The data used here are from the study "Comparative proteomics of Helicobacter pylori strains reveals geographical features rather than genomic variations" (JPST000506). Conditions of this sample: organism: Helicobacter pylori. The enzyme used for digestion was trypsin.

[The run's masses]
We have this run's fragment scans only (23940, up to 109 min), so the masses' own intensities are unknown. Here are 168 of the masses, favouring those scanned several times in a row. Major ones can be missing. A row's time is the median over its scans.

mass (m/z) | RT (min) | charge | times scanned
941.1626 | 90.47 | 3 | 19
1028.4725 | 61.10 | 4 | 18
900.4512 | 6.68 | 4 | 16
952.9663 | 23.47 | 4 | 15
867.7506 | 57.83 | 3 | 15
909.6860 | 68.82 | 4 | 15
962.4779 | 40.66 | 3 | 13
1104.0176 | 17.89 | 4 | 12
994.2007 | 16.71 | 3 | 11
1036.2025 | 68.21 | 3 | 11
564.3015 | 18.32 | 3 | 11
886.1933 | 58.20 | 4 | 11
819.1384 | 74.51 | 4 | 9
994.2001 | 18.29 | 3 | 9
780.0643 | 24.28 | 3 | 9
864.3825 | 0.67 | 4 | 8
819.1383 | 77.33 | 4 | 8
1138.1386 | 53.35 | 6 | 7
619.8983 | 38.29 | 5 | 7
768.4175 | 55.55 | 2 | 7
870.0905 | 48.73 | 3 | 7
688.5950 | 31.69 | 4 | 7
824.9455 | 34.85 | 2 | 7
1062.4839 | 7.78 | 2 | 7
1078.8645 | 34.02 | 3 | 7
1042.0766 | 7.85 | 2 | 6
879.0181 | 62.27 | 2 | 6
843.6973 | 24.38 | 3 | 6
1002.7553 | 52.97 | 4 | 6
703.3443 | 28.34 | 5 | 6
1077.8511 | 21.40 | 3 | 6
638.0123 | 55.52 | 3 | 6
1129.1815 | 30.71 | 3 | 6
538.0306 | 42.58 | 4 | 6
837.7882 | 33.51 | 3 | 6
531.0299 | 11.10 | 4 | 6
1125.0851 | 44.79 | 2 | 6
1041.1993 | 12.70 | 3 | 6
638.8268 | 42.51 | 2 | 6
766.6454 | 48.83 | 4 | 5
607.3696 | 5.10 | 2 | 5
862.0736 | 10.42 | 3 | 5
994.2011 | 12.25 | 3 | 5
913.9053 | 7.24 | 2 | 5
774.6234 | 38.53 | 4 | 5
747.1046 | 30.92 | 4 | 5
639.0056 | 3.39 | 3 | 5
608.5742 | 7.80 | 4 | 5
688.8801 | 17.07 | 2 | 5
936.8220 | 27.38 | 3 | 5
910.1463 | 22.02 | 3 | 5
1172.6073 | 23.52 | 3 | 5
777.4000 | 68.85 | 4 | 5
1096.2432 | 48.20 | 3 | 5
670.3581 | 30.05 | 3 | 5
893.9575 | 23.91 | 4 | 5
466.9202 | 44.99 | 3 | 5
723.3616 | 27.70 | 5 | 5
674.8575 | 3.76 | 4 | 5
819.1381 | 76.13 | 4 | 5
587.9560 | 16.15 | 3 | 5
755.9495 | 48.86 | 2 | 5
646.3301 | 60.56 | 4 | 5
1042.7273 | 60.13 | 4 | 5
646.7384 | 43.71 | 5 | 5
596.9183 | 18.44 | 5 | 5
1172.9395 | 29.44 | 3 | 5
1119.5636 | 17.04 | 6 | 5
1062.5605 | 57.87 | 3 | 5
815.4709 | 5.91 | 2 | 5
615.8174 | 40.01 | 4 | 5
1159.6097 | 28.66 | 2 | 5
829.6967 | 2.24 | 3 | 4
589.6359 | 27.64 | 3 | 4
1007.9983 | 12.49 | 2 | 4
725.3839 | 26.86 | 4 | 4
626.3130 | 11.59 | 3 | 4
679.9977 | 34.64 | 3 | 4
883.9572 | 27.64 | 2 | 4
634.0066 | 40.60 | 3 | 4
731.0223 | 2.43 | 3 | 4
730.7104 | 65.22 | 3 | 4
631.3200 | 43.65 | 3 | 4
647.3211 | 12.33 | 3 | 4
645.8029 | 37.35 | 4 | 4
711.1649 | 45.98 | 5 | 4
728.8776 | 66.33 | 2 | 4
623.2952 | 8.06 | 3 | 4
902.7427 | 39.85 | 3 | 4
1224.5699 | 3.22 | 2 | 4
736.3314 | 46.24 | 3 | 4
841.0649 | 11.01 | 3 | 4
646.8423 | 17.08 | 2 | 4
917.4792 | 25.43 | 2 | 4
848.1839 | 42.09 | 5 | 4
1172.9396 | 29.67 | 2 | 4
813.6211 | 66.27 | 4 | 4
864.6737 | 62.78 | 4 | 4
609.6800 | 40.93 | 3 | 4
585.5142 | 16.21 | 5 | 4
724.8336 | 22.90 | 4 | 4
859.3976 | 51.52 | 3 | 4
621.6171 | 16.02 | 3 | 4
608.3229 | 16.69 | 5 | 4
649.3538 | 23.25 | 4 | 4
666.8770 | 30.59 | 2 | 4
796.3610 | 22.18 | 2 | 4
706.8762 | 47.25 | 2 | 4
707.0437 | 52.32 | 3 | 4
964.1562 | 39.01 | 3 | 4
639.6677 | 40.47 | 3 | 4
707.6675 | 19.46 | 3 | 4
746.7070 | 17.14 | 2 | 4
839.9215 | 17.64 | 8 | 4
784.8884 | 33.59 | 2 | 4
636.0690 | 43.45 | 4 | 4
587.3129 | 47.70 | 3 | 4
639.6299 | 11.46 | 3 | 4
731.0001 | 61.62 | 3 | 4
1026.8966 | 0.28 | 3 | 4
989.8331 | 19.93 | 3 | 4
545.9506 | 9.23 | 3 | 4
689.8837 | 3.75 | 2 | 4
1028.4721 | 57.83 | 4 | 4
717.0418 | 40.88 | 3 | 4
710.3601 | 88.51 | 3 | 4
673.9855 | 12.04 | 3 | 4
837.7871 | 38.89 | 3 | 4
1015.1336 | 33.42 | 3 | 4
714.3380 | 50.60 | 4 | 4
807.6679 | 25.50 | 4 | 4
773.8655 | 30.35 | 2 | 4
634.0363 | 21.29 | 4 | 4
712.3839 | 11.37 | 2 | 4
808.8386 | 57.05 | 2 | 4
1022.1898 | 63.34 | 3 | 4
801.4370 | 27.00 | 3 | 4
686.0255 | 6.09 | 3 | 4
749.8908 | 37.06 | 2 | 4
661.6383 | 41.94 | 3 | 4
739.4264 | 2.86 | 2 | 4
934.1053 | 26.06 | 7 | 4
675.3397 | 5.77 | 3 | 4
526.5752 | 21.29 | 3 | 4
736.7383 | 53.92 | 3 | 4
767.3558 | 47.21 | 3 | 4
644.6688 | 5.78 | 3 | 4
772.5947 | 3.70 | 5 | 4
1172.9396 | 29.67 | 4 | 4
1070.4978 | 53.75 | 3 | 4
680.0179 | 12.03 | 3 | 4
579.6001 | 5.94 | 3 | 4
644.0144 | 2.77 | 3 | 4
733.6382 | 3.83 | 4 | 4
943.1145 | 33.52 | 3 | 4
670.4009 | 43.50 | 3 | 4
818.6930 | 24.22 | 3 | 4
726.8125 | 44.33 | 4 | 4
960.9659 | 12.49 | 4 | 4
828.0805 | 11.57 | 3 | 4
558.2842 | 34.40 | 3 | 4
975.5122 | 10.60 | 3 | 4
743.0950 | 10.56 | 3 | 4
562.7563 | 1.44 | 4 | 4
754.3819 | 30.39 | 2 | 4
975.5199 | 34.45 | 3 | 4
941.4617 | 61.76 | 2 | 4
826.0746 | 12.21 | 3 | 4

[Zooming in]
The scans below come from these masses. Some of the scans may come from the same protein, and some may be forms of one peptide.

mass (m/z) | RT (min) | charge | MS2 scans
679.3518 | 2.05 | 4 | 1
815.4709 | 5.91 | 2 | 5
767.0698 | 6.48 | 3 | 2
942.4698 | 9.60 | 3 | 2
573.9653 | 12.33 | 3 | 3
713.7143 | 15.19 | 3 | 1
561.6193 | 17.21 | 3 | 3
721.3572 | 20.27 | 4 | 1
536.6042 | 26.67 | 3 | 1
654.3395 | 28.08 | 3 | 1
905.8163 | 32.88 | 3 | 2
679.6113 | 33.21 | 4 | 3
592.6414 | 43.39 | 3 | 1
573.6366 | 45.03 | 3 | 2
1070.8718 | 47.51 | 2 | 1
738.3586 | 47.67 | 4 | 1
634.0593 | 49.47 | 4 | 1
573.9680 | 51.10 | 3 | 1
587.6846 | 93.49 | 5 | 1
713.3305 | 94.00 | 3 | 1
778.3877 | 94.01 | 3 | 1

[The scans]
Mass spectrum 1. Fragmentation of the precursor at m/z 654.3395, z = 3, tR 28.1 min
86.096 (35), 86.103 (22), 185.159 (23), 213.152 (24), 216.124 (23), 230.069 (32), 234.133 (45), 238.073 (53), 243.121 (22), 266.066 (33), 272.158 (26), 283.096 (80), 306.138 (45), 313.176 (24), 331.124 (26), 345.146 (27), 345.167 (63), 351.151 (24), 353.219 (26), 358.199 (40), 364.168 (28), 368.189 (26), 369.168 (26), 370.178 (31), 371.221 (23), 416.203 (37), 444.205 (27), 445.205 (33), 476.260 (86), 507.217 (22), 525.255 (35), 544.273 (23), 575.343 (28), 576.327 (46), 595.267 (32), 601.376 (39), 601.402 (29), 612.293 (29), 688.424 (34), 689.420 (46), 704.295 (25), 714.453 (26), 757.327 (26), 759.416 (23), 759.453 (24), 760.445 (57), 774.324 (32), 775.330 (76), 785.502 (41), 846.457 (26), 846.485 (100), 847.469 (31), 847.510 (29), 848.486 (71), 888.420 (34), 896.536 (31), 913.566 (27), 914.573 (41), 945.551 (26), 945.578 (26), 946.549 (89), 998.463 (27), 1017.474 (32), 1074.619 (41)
Candidate sequences:
  TGDGLVC[Carbamidomethyl]ALQ[Deamidated]VSALVLESK (0.40)
  TGDGLVC[Carbamidomethyl]ALQVSALVLESK picked at isotope +1 (0.15)
Either deamidation, or the instrument picked a heavier isotope.
Annotated peaks (best match):
575.343 → y5
688.424 → y6
759.453 → y7
846.485 → y8
945.551 → y9
1074.619 → y10
759.416 → y14²⁺
331.124 → b4
444.205 → b5
998.463 → b10-H2O
86.096 → immonium L/I

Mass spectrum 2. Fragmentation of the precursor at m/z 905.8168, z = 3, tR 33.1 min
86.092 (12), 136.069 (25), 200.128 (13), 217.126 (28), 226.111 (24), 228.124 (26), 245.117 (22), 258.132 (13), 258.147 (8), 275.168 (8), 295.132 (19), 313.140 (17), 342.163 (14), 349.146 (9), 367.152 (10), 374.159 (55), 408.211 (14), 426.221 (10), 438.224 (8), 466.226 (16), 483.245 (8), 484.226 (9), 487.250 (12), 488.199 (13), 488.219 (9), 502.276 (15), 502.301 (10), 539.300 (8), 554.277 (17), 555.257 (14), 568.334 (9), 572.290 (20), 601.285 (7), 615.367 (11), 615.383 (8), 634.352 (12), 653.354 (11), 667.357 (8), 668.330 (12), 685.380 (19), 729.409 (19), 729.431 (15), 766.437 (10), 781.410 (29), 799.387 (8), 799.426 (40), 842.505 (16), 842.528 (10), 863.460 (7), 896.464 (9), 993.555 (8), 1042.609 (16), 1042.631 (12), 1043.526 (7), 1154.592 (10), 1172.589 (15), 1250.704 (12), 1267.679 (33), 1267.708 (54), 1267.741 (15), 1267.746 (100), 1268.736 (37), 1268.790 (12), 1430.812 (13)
Candidate sequences:
  QVSSVALNPFELYPQSLINLNIQK (0.90)
Annotated peaks:
275.168 → y2
502.301 → y4
615.383 → y5
729.431 → y6
842.505 → y7
1042.631 → y9
1267.741 → y11
1430.812 → y12
685.380 → b7
799.426 → b8
1172.589 → b11
258.147 → y2-NH3
1250.704 → y11-NH3
781.410 → b8-H2O
1154.592 → b11-H2O
1267.679 → b12-H2O

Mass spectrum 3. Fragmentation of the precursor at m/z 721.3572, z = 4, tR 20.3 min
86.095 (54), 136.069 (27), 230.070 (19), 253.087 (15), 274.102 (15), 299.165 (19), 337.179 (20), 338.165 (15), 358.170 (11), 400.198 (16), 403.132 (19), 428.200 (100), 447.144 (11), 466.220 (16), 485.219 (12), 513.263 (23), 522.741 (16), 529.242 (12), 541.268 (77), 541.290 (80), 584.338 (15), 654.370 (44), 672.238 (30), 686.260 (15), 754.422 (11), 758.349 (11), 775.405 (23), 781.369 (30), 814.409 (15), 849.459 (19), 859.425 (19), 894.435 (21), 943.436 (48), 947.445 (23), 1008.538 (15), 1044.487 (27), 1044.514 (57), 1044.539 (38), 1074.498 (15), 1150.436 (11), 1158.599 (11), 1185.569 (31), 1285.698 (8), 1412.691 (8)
Candidate sequences:
  [Carbamidomethyl]-LQEIIC[Carbamidomethyl]EIEPGLC[Carbamidomethyl]LIPGDSGEEILK (0.40)
Annotated peaks:
775.405 → y7
947.445 → y9
1044.514 → y10
849.459 → y16²⁺
299.165 → b2
541.290 → b4
654.370 → b5
814.409 → b6
943.436 → b7
1185.569 → b9
1412.691 → y13-H2O
274.102 → int. SGE
86.095 → immonium L/I

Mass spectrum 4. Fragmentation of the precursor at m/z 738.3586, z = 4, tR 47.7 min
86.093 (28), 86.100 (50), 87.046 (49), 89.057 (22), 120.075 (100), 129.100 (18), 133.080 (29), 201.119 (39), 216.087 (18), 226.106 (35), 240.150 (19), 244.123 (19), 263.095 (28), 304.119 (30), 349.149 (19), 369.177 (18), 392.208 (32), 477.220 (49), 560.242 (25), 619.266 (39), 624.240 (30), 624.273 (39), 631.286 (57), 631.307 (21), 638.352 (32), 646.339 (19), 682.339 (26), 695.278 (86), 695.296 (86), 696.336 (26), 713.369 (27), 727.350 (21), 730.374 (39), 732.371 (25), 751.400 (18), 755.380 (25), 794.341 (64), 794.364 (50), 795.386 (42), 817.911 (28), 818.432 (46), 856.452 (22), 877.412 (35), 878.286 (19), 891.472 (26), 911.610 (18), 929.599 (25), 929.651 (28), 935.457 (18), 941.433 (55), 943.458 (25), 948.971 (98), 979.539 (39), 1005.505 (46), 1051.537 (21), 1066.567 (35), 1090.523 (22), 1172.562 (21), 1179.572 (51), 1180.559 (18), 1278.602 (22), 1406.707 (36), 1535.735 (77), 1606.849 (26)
Candidate sequences:
  IDKPAAEPDRVVDEVFDLFVAM[Oxidation]GASDK (0.90)
Annotated peaks:
477.220 → y5
624.273 → y6
695.296 → y7
794.364 → y8
941.433 → y9
646.339 → b12²⁺
1406.707 → b13
1535.735 → b14
817.911 → b15²⁺
891.472 → b16²⁺
948.971 → b17²⁺
1005.505 → b18²⁺
935.457 → b26³⁺
129.100 → y1-H2O
244.123 → y2-H2O
304.119 → y6-NH3²⁺
201.119 → a2
369.177 → int. PAAE
86.093 → immonium L/I

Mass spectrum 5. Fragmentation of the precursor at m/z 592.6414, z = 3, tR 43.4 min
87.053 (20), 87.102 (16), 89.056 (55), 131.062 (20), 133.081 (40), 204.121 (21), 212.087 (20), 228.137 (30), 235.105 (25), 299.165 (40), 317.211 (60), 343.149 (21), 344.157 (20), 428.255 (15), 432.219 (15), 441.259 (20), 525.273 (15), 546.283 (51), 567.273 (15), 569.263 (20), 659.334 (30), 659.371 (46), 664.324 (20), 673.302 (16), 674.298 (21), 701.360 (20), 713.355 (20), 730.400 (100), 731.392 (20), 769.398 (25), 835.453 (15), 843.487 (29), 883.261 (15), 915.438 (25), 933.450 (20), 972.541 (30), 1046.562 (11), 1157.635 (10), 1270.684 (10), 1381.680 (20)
Candidate sequences:
  SAYALNALELALNDLK[Carbamidomethyl] (0.30)
  SAYALNALELALND[Carbamidomethyl]LK (0.05)
Positional isomers that this scan does not fully resolve.
Annotated peaks (best match):
317.211 → y2
546.283 → y4
659.371 → y5
730.400 → y6
843.487 → y7
972.541 → y8
1270.684 → y11
933.450 → b9
1046.562 → b10
674.298 → b7-NH3
915.438 → b9-H2O
87.053 → immonium N

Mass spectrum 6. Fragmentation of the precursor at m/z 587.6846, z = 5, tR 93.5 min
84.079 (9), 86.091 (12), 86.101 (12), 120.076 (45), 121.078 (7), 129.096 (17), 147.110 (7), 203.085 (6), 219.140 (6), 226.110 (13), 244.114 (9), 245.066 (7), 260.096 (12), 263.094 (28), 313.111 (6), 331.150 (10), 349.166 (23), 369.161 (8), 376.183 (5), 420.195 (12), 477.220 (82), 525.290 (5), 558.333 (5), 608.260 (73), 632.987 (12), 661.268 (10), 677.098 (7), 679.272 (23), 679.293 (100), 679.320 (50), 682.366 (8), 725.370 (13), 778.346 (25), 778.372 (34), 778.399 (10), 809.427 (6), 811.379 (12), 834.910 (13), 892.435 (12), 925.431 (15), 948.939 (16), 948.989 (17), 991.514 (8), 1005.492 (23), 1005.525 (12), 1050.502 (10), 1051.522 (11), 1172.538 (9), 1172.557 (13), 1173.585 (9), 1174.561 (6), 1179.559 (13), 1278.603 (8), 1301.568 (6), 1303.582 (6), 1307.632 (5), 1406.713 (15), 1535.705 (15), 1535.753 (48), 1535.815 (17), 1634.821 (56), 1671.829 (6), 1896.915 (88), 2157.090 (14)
Against scan 4, this peptide measures about 16.02 Da lighter. The peaks in common include that scan's b13, b14, b17²⁺, b18²⁺ and y5. Moved by the same mass: scan 4's y6 to 608.260, y9 to 925.431.
Candidate sequences:
  IDKPAAEPDRVVDEVFDLFVAMGASDK (0.90)
Annotated peaks:
147.110 → y1
349.166 → y3
477.220 → y5
608.260 → y6
679.320 → y7
778.372 → y8
925.431 → y9
525.290 → b5
725.370 → b7
1406.713 → b13
1535.753 → b14
1634.821 → b15
1896.915 → b17
948.989 → b17²⁺
632.987 → b17³⁺
1005.525 → b18²⁺
2157.090 → b19
331.150 → y7-H2O²⁺
376.183 → int. EVF
84.079 → immonium K-NH3

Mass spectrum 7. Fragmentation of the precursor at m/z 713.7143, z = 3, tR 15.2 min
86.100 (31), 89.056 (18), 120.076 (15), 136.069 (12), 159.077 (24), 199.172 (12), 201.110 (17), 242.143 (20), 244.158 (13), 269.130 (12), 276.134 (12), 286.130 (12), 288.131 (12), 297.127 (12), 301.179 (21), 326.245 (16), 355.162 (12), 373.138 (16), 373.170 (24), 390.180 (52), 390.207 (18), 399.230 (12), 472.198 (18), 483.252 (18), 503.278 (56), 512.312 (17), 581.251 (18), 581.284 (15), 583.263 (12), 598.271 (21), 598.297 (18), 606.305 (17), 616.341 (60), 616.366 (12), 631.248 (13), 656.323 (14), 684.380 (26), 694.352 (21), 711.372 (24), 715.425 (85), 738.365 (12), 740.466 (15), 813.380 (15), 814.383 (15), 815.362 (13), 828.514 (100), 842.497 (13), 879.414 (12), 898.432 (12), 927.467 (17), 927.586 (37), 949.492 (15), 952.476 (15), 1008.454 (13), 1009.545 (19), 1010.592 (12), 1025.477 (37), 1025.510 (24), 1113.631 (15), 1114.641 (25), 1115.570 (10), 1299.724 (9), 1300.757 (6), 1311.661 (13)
Candidate sequences:
  LQQNNIQGEWVLVLLNEK picked at isotope +1 (0.90)
Annotated peaks:
503.278 → y4
616.366 → y5
715.425 → y6
828.514 → y7
927.586 → y8
1299.724 → y11
598.297 → b5
711.372 → b6
1025.510 → b9
373.170 → y3-NH3
694.352 → b6-NH3
326.245 → int. LVL

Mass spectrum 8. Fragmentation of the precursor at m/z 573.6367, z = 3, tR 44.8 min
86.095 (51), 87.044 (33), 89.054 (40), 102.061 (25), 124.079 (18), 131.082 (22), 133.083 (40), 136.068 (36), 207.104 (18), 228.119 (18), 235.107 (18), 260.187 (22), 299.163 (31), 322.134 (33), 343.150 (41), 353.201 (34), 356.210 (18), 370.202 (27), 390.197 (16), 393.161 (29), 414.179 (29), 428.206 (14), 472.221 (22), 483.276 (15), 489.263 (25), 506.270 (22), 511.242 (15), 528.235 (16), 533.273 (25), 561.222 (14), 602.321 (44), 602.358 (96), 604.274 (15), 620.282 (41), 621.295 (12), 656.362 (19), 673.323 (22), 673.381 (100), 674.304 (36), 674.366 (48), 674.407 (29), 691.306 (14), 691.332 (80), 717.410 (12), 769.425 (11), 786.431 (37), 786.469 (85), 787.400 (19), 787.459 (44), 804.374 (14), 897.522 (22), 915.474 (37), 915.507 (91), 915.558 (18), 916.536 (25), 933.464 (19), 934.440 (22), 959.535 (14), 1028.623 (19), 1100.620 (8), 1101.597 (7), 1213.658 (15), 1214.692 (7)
Candidate sequences:
  SAYALNALELALNDLK (0.99)
Annotated peaks:
489.263 → y4
602.358 → y5
673.381 → y6
786.469 → y7
915.507 → y8
1213.658 → y11
322.134 → b3
506.270 → b5
691.332 → b7
933.464 → b9
656.362 → y6-NH3
769.425 → y7-NH3
673.323 → b7-H2O
674.304 → b7-NH3
787.400 → b8-NH3
915.474 → b9-H2O
131.082 → a2
235.107 → int. AY
86.095 → immonium L/I

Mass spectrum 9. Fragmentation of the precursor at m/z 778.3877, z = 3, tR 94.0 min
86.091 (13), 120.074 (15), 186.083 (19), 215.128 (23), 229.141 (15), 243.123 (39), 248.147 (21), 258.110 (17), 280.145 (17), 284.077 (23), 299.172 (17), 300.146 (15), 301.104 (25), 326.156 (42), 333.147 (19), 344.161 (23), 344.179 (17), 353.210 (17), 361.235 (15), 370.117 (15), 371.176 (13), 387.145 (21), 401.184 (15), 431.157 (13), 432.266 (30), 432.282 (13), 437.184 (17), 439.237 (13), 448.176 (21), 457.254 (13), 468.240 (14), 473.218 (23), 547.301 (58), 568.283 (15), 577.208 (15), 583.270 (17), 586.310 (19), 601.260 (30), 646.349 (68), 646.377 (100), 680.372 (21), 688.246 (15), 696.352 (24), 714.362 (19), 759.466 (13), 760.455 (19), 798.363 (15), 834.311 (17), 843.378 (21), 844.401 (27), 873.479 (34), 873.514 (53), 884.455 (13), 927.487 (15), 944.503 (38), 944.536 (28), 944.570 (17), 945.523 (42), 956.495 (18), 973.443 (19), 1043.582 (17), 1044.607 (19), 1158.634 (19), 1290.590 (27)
Candidate sequences:
  IETIEQEFGQDVANLVDALTK (0.99)
Annotated peaks:
432.282 → y4
547.301 → y5
646.377 → y6
759.466 → y7
873.514 → y8
944.536 → y9
1158.634 → y11
344.179 → b3
586.310 → b5
714.362 → b6
1290.590 → b11
696.352 → b6-H2O
973.443 → b8-NH3
299.172 → int. ANL

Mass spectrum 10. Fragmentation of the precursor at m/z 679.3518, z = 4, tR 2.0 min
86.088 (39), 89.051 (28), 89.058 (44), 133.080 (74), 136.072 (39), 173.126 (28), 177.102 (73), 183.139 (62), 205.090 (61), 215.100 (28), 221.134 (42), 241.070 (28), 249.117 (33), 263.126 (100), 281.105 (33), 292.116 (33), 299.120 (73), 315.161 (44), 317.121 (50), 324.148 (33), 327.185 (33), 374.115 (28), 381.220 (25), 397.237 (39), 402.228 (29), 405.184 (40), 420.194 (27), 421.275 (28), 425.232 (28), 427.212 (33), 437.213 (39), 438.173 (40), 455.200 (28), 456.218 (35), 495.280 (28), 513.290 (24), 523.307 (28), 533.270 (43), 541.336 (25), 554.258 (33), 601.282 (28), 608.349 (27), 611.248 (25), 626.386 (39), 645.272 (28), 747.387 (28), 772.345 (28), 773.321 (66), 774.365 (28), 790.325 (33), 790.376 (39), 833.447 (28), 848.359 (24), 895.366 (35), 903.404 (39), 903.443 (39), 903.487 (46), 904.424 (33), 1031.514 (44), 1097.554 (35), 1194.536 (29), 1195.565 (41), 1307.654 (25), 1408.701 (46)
Candidate sequences:
  VVGGISLLVNGSPITLYQIQEEQEK (0.60)
Annotated peaks:
903.443 → y7
1031.514 → y8
1307.654 → y10
1408.701 → y11
626.386 → b7
645.272 → y5-NH3
772.345 → y6-H2O
773.321 → y6-NH3

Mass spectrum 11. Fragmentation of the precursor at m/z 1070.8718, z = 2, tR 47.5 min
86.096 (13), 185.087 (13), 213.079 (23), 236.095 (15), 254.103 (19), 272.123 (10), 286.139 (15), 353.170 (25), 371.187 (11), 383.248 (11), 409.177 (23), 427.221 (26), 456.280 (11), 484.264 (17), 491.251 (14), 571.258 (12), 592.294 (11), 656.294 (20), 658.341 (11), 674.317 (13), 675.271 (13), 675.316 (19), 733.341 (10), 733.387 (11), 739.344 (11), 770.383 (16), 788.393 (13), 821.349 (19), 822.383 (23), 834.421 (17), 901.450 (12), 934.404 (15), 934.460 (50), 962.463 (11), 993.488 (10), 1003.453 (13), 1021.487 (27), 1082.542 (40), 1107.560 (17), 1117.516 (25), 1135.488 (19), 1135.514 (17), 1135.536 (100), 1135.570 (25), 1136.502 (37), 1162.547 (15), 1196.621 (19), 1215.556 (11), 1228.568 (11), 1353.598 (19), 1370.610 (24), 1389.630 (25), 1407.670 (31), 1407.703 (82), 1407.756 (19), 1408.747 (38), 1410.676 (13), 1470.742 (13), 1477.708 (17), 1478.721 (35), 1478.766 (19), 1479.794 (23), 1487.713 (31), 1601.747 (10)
Candidate sequences: unassigned

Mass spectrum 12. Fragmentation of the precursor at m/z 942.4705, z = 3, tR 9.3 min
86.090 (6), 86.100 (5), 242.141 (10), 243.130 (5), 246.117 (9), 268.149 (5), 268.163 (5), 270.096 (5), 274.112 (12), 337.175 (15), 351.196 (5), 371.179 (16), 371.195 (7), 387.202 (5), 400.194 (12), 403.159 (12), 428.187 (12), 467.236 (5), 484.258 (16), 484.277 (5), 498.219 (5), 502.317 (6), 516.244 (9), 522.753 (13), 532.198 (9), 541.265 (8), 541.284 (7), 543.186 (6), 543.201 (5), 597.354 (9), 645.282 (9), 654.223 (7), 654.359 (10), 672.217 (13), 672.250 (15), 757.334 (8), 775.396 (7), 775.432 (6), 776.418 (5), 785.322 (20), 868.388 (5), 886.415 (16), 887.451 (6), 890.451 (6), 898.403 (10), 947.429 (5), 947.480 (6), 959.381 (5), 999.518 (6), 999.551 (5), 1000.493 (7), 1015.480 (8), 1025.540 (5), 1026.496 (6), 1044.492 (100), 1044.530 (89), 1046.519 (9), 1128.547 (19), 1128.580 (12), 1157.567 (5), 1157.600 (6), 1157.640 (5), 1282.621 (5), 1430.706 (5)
Candidate sequences:
  LQEIIC[Carbamidomethyl]EIEPGLC[Carbamidomethyl]LIPGDSGEEILK (0.99)
Annotated peaks:
502.317 → y4
775.432 → y7
890.451 → y8
947.480 → y9
1044.530 → y10
1157.600 → y11
1430.706 → y13
371.195 → b3
484.277 → b4
597.354 → b5
999.518 → b8
1128.547 → b9
1282.621 → b11
1026.496 → y10-H2O
484.258 → int. C[Carbamidomethyl]LIP
541.284 → int. PGLC[Carbamidomethyl]L
543.201 → int. PGDSGE

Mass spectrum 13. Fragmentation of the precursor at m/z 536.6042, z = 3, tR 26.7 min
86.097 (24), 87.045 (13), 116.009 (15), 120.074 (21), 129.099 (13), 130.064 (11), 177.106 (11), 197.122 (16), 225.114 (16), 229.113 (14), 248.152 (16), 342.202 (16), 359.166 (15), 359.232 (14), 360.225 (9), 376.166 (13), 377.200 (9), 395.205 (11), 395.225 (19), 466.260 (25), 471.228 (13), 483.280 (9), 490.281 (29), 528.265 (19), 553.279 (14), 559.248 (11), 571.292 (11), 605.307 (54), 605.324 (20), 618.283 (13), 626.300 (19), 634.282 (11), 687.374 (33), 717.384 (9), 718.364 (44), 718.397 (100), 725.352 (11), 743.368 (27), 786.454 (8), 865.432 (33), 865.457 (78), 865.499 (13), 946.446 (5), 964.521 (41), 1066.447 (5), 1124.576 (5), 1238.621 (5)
Candidate sequences:
  ELGLAC[Carbamidomethyl]VFLDLETK (0.99)
Annotated peaks:
377.200 → y3
490.281 → y4
605.307 → y5
718.397 → y6
865.457 → y7
964.521 → y8
743.368 → b7
395.225 → b4-H2O
466.260 → b5-H2O
725.352 → b7-H2O
342.202 → int. LDL
360.225 → int. VFL
86.097 → immonium L/I

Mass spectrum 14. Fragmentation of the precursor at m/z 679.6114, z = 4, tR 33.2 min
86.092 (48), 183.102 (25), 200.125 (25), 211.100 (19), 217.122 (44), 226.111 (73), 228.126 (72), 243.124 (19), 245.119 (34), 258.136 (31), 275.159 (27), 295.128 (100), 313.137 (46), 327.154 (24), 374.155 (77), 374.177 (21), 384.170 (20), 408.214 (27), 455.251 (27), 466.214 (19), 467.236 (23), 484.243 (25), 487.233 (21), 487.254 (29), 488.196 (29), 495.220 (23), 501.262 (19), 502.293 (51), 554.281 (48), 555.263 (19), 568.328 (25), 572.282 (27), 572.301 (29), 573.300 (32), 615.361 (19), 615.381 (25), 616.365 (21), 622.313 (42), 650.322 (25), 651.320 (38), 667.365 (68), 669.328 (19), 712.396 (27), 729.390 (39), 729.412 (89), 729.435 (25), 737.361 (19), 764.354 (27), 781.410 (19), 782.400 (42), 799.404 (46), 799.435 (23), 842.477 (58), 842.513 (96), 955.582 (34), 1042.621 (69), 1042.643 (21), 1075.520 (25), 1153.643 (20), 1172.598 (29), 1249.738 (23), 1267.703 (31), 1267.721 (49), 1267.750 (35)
Same neutral mass as scan 2, in a different charge state and at about the same time. Shared peaks include that scan's b8, b11, y4, y5, y6, y7, y9 and y11.
Candidate sequences:
  QVSSVALNPFELYPQSLINLNIQK (0.90)
Annotated peaks:
502.293 → y4
615.381 → y5
729.435 → y6
842.513 → y7
955.582 → y8
1042.621 → y9
1267.750 → y11
501.262 → b5
572.301 → b6
799.435 → b8
1172.598 → b11
712.396 → y6-NH3
1153.643 → y10-NH3
1249.738 → y11-H2O
484.243 → b5-NH3
667.365 → b7-H2O
781.410 → b8-H2O
782.400 → b8-NH3
487.254 → int. PFEL

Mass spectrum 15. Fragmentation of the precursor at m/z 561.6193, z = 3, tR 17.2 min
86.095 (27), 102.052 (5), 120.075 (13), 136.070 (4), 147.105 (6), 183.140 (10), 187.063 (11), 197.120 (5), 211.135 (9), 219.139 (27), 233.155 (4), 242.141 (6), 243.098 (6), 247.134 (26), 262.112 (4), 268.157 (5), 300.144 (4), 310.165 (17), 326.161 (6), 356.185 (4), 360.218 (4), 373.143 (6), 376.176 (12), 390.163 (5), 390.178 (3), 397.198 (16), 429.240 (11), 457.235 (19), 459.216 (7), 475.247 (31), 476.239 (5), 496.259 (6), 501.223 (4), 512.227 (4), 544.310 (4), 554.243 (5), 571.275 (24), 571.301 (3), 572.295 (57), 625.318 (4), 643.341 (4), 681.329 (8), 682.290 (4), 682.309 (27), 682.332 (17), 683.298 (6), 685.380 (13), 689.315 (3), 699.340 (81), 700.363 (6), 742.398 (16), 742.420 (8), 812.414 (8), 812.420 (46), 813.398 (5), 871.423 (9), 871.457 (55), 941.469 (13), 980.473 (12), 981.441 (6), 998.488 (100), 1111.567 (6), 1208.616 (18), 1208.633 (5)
Candidate sequences:
  VFLDPLGEIQNFYK (0.90)
Annotated peaks:
457.235 → y3
571.275 → y4
699.340 → y5
812.420 → y6
941.469 → y7
998.488 → y8
1111.567 → y9
1208.633 → y10
360.218 → b3
475.247 → b4
572.295 → b5
685.380 → b6
742.420 → b7
871.457 → b8
682.309 → y5-NH3
980.473 → y8-H2O
981.441 → y8-NH3
544.310 → a5
86.095 → immonium L/I

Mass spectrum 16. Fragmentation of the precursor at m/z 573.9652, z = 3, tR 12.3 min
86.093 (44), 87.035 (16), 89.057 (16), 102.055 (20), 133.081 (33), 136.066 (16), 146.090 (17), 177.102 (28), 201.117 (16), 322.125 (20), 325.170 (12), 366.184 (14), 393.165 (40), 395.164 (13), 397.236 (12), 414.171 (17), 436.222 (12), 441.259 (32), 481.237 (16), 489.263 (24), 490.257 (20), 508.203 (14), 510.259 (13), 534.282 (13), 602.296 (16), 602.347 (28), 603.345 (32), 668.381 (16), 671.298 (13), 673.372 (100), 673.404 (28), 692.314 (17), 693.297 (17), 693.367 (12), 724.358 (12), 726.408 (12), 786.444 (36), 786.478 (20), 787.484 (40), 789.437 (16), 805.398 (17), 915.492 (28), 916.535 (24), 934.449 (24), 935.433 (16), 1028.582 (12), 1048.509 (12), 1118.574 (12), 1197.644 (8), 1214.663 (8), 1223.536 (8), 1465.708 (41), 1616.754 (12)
Compared with scan 8, the neutral mass is about 0.99 Da heavier. Recurring here: scan 8's y4, y5, y6, y7 and y8. Moved by the same mass: that scan's b7 to 692.314, b9 to 934.449, y11 to 1214.663.
Candidate sequences:
  SAYALN[Deamidated]ALELALNDLK (0.70)
Annotated peaks:
489.263 → y4
602.347 → y5
673.372 → y6
786.478 → y7
915.492 → y8
1028.582 → y9
1214.663 → y11
692.314 → b7
805.398 → b8
934.449 → b9
1118.574 → b11
1197.644 → y11-NH3
86.093 → immonium L/I
102.055 → immonium E

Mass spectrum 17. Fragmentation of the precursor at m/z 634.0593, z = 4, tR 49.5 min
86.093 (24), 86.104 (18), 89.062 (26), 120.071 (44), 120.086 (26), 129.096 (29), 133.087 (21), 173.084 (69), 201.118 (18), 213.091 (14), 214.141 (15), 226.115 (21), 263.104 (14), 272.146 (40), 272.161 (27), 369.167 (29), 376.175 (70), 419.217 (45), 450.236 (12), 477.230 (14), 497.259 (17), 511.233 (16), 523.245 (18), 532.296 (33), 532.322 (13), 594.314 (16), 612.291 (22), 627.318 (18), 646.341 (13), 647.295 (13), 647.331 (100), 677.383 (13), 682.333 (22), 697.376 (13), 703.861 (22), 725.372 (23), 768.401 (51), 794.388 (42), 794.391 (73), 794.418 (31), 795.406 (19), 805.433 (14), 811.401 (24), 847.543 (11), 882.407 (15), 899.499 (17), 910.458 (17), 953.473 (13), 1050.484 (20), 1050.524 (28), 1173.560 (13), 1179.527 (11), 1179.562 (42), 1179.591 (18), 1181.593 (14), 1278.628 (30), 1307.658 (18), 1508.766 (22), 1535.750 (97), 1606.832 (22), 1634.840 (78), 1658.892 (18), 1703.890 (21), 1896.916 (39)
Candidate sequences:
  IDKPAAEPDRVVDEVFDLFVAMG (0.35)
Annotated peaks:
725.372 → b7
646.341 → b12²⁺
703.861 → b13²⁺
1535.750 → b14
768.401 → b14²⁺
1634.840 → b15
1896.916 → b17
201.118 → a2
1606.832 → a15
86.093 → immonium L/I

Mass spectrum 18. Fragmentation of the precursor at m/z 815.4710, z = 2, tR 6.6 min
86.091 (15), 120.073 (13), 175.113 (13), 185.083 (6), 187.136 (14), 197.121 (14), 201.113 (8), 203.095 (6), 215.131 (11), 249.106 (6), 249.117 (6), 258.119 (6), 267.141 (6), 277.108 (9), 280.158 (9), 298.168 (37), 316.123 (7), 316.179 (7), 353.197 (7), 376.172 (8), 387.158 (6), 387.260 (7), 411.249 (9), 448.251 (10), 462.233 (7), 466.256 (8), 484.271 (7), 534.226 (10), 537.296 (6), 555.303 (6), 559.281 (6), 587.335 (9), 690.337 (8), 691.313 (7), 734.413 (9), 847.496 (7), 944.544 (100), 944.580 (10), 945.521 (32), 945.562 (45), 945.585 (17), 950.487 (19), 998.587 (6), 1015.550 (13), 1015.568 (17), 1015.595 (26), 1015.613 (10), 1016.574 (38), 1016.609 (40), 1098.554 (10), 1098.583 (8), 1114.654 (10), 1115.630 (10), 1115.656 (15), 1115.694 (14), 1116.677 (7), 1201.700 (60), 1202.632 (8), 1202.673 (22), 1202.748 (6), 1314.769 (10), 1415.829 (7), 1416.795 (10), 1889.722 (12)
Candidate sequences:
  ITTLSVAPLFAEVIR (0.99)
Annotated peaks:
734.413 → y6
847.496 → y7
944.544 → y8
1015.595 → y9
1201.700 → y11
1314.769 → y12
1415.829 → y13
1114.654 → b11
998.587 → y9-NH3

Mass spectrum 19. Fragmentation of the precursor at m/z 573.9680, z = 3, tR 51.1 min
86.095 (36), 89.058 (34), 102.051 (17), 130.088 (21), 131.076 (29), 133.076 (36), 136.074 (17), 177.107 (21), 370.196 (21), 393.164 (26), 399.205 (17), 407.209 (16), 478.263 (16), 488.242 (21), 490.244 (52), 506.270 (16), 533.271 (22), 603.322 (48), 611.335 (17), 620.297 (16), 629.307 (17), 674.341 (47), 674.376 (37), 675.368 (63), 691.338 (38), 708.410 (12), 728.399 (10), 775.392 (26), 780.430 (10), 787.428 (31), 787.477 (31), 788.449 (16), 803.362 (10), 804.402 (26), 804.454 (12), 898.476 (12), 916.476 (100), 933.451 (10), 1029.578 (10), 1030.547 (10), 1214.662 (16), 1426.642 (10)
Compared with scan 8, this peptide measures about 0.99 Da heavier. Recurring here: scan 8's b5, b7 and b9. Moved by the same mass: scan 8's y6 to 674.376, y11 to 1214.662.
Candidate sequences:
  SAYALNALELALN[Deamidated]DLK (0.75)
Annotated peaks:
490.244 → y4
674.376 → y6
1029.578 → y9
1214.662 → y11
506.270 → b5
620.297 → b6
691.338 → b7
933.451 → b9
130.088 → y1-NH3
898.476 → y8-H2O
488.242 → b5-H2O
478.263 → a5
86.095 → immonium L/I
136.074 → immonium Y

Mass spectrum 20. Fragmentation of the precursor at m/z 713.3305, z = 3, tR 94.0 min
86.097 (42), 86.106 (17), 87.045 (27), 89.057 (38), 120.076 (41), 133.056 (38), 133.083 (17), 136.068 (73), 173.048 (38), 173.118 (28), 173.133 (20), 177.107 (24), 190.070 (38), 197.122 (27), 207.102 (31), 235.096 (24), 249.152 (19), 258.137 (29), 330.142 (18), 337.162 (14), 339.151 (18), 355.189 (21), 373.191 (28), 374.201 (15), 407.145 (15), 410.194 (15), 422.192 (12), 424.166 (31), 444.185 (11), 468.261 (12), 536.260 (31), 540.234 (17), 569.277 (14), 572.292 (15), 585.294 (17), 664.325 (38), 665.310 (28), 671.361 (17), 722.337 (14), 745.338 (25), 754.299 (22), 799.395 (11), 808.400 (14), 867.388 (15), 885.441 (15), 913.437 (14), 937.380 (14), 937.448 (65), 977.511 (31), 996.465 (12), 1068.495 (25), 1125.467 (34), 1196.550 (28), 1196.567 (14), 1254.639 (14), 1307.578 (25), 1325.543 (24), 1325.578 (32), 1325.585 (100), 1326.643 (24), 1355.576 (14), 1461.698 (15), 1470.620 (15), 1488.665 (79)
Candidate sequences:
  SIEEIVHEMQEYILSFGN (0.90)
Annotated peaks:
572.292 → b5
671.361 → b6
937.448 → b8
1068.495 → b9
1196.567 → b10
1325.585 → b11
1488.665 → b12
1307.578 → b11-H2O
86.097 → immonium L/I

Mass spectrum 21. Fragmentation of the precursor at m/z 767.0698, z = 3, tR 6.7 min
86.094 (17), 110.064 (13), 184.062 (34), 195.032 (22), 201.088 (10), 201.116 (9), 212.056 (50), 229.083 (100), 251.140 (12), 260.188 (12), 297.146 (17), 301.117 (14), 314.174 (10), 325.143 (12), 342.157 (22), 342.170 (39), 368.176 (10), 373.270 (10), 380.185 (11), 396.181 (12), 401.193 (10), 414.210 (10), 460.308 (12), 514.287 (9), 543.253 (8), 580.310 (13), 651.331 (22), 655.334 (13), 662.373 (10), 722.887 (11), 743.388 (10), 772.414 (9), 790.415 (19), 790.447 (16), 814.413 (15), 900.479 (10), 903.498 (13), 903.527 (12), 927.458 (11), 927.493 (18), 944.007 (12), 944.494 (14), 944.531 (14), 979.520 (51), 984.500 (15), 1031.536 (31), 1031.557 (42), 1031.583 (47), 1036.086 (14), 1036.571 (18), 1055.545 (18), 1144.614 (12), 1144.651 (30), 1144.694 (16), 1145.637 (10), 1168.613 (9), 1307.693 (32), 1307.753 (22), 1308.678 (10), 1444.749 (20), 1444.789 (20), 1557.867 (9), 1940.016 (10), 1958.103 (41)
Candidate sequences:
  NNIASLELHYLGAIENSSLLK (0.99)
Annotated peaks:
460.308 → y4
790.415 → y7
903.527 → y8
1031.583 → y10
1144.651 → y11
1444.789 → y13
722.887 → y13²⁺
1557.867 → y14
900.479 → y16²⁺
944.007 → y17²⁺
979.520 → y18²⁺
1036.086 → y19²⁺
342.170 → b3
772.414 → y7-H2O
1940.016 → y18-H2O
325.143 → b3-NH3
396.181 → b4-NH3
1307.693 → b12-H2O
1308.678 → b12-NH3
414.210 → int. LHY
543.253 → int. ELHY
86.094 → immonium L/I

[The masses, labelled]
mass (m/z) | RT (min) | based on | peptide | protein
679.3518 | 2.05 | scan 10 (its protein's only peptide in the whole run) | VVGGISLLVNGSPITLYQIQEEQEK (uncertain) | SurA protein (A0A7K1P1R7), if the peptide is right (rests on one peptide)
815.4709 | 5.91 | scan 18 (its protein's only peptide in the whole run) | ITTLSVAPLFAEVIR | prs (rests on one peptide)
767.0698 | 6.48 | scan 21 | NNIASLELHYLGAIENSSLLK | ylxH
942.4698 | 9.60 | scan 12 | LQEIIC[Carbamidomethyl]EIEPGLC[Carbamidomethyl]LIPGDSGEEILK | ylxH
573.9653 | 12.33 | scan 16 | SAYALN[Deamidated]ALELALNDLK (uncertain) | Alanine--glyoxylate aminotransferase family protein (A0AAE7TSC4), if the peptide is right
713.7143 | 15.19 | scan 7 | LQQNNIQGEWVLVLLNEK picked at isotope +1 | a variant or close relative of rsmI
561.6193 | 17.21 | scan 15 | VFLDPLGEIQNFYK | a variant or close relative of adk
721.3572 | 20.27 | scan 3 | [Carbamidomethyl]-LQEIIC[Carbamidomethyl]EIEPGLC[Carbamidomethyl]LIPGDSGEEILK (only a guess) | ylxH, if the peptide is right
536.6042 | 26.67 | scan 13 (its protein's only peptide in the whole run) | ELGLAC[Carbamidomethyl]VFLDLETK | HP_0274 (rests on one peptide)
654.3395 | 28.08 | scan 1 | TGDGLVC[Carbamidomethyl]ALQ[Deamidated]VSALVLESK (only a guess) | glmM, if the peptide is right
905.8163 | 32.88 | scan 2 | QVSSVALNPFELYPQSLINLNIQK | a variant or close relative of glmM
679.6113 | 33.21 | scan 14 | QVSSVALNPFELYPQSLINLNIQK | a variant or close relative of glmM
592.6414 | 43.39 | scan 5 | SAYALNALELALNDLK[Carbamidomethyl] (only a guess) | Alanine--glyoxylate aminotransferase family protein (A0AAE7TSC4), if the peptide is right
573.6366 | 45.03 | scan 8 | SAYALNALELALNDLK | Alanine--glyoxylate aminotransferase family protein (A0AAE7TSC4)
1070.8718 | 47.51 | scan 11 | unknown | -
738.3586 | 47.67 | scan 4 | IDKPAAEPDRVVDEVFDLFVAM[Oxidation]GASDK | bipA
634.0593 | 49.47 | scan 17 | IDKPAAEPDRVVDEVFDLFVAMG (only a guess) | bipA, if the peptide is right
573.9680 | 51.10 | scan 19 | SAYALNALELALN[Deamidated]DLK (uncertain) | Alanine--glyoxylate aminotransferase family protein (A0AAE7TSC4), if the peptide is right
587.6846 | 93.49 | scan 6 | IDKPAAEPDRVVDEVFDLFVAMGASDK | bipA
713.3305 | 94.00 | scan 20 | SIEEIVHEMQEYILSFGN | a variant or close relative of adk
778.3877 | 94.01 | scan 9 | IETIEQEFGQDVANLVDALTK | RelA/SpoT family protein (A0A7K1P1Q0)

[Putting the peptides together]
- Scans 12 and 21: 2 peptides of Flagellum site-determining protein YlxH (ylxH, A0AAE7PMA9). These scans cover residues 93-117 and 217-237 of its 294 residues. Scan 3 may belong here too.
- Scans 15 and 20: 2 peptides of Adenylate kinase (adk, A0A7K1P0V2) or of its close relatives.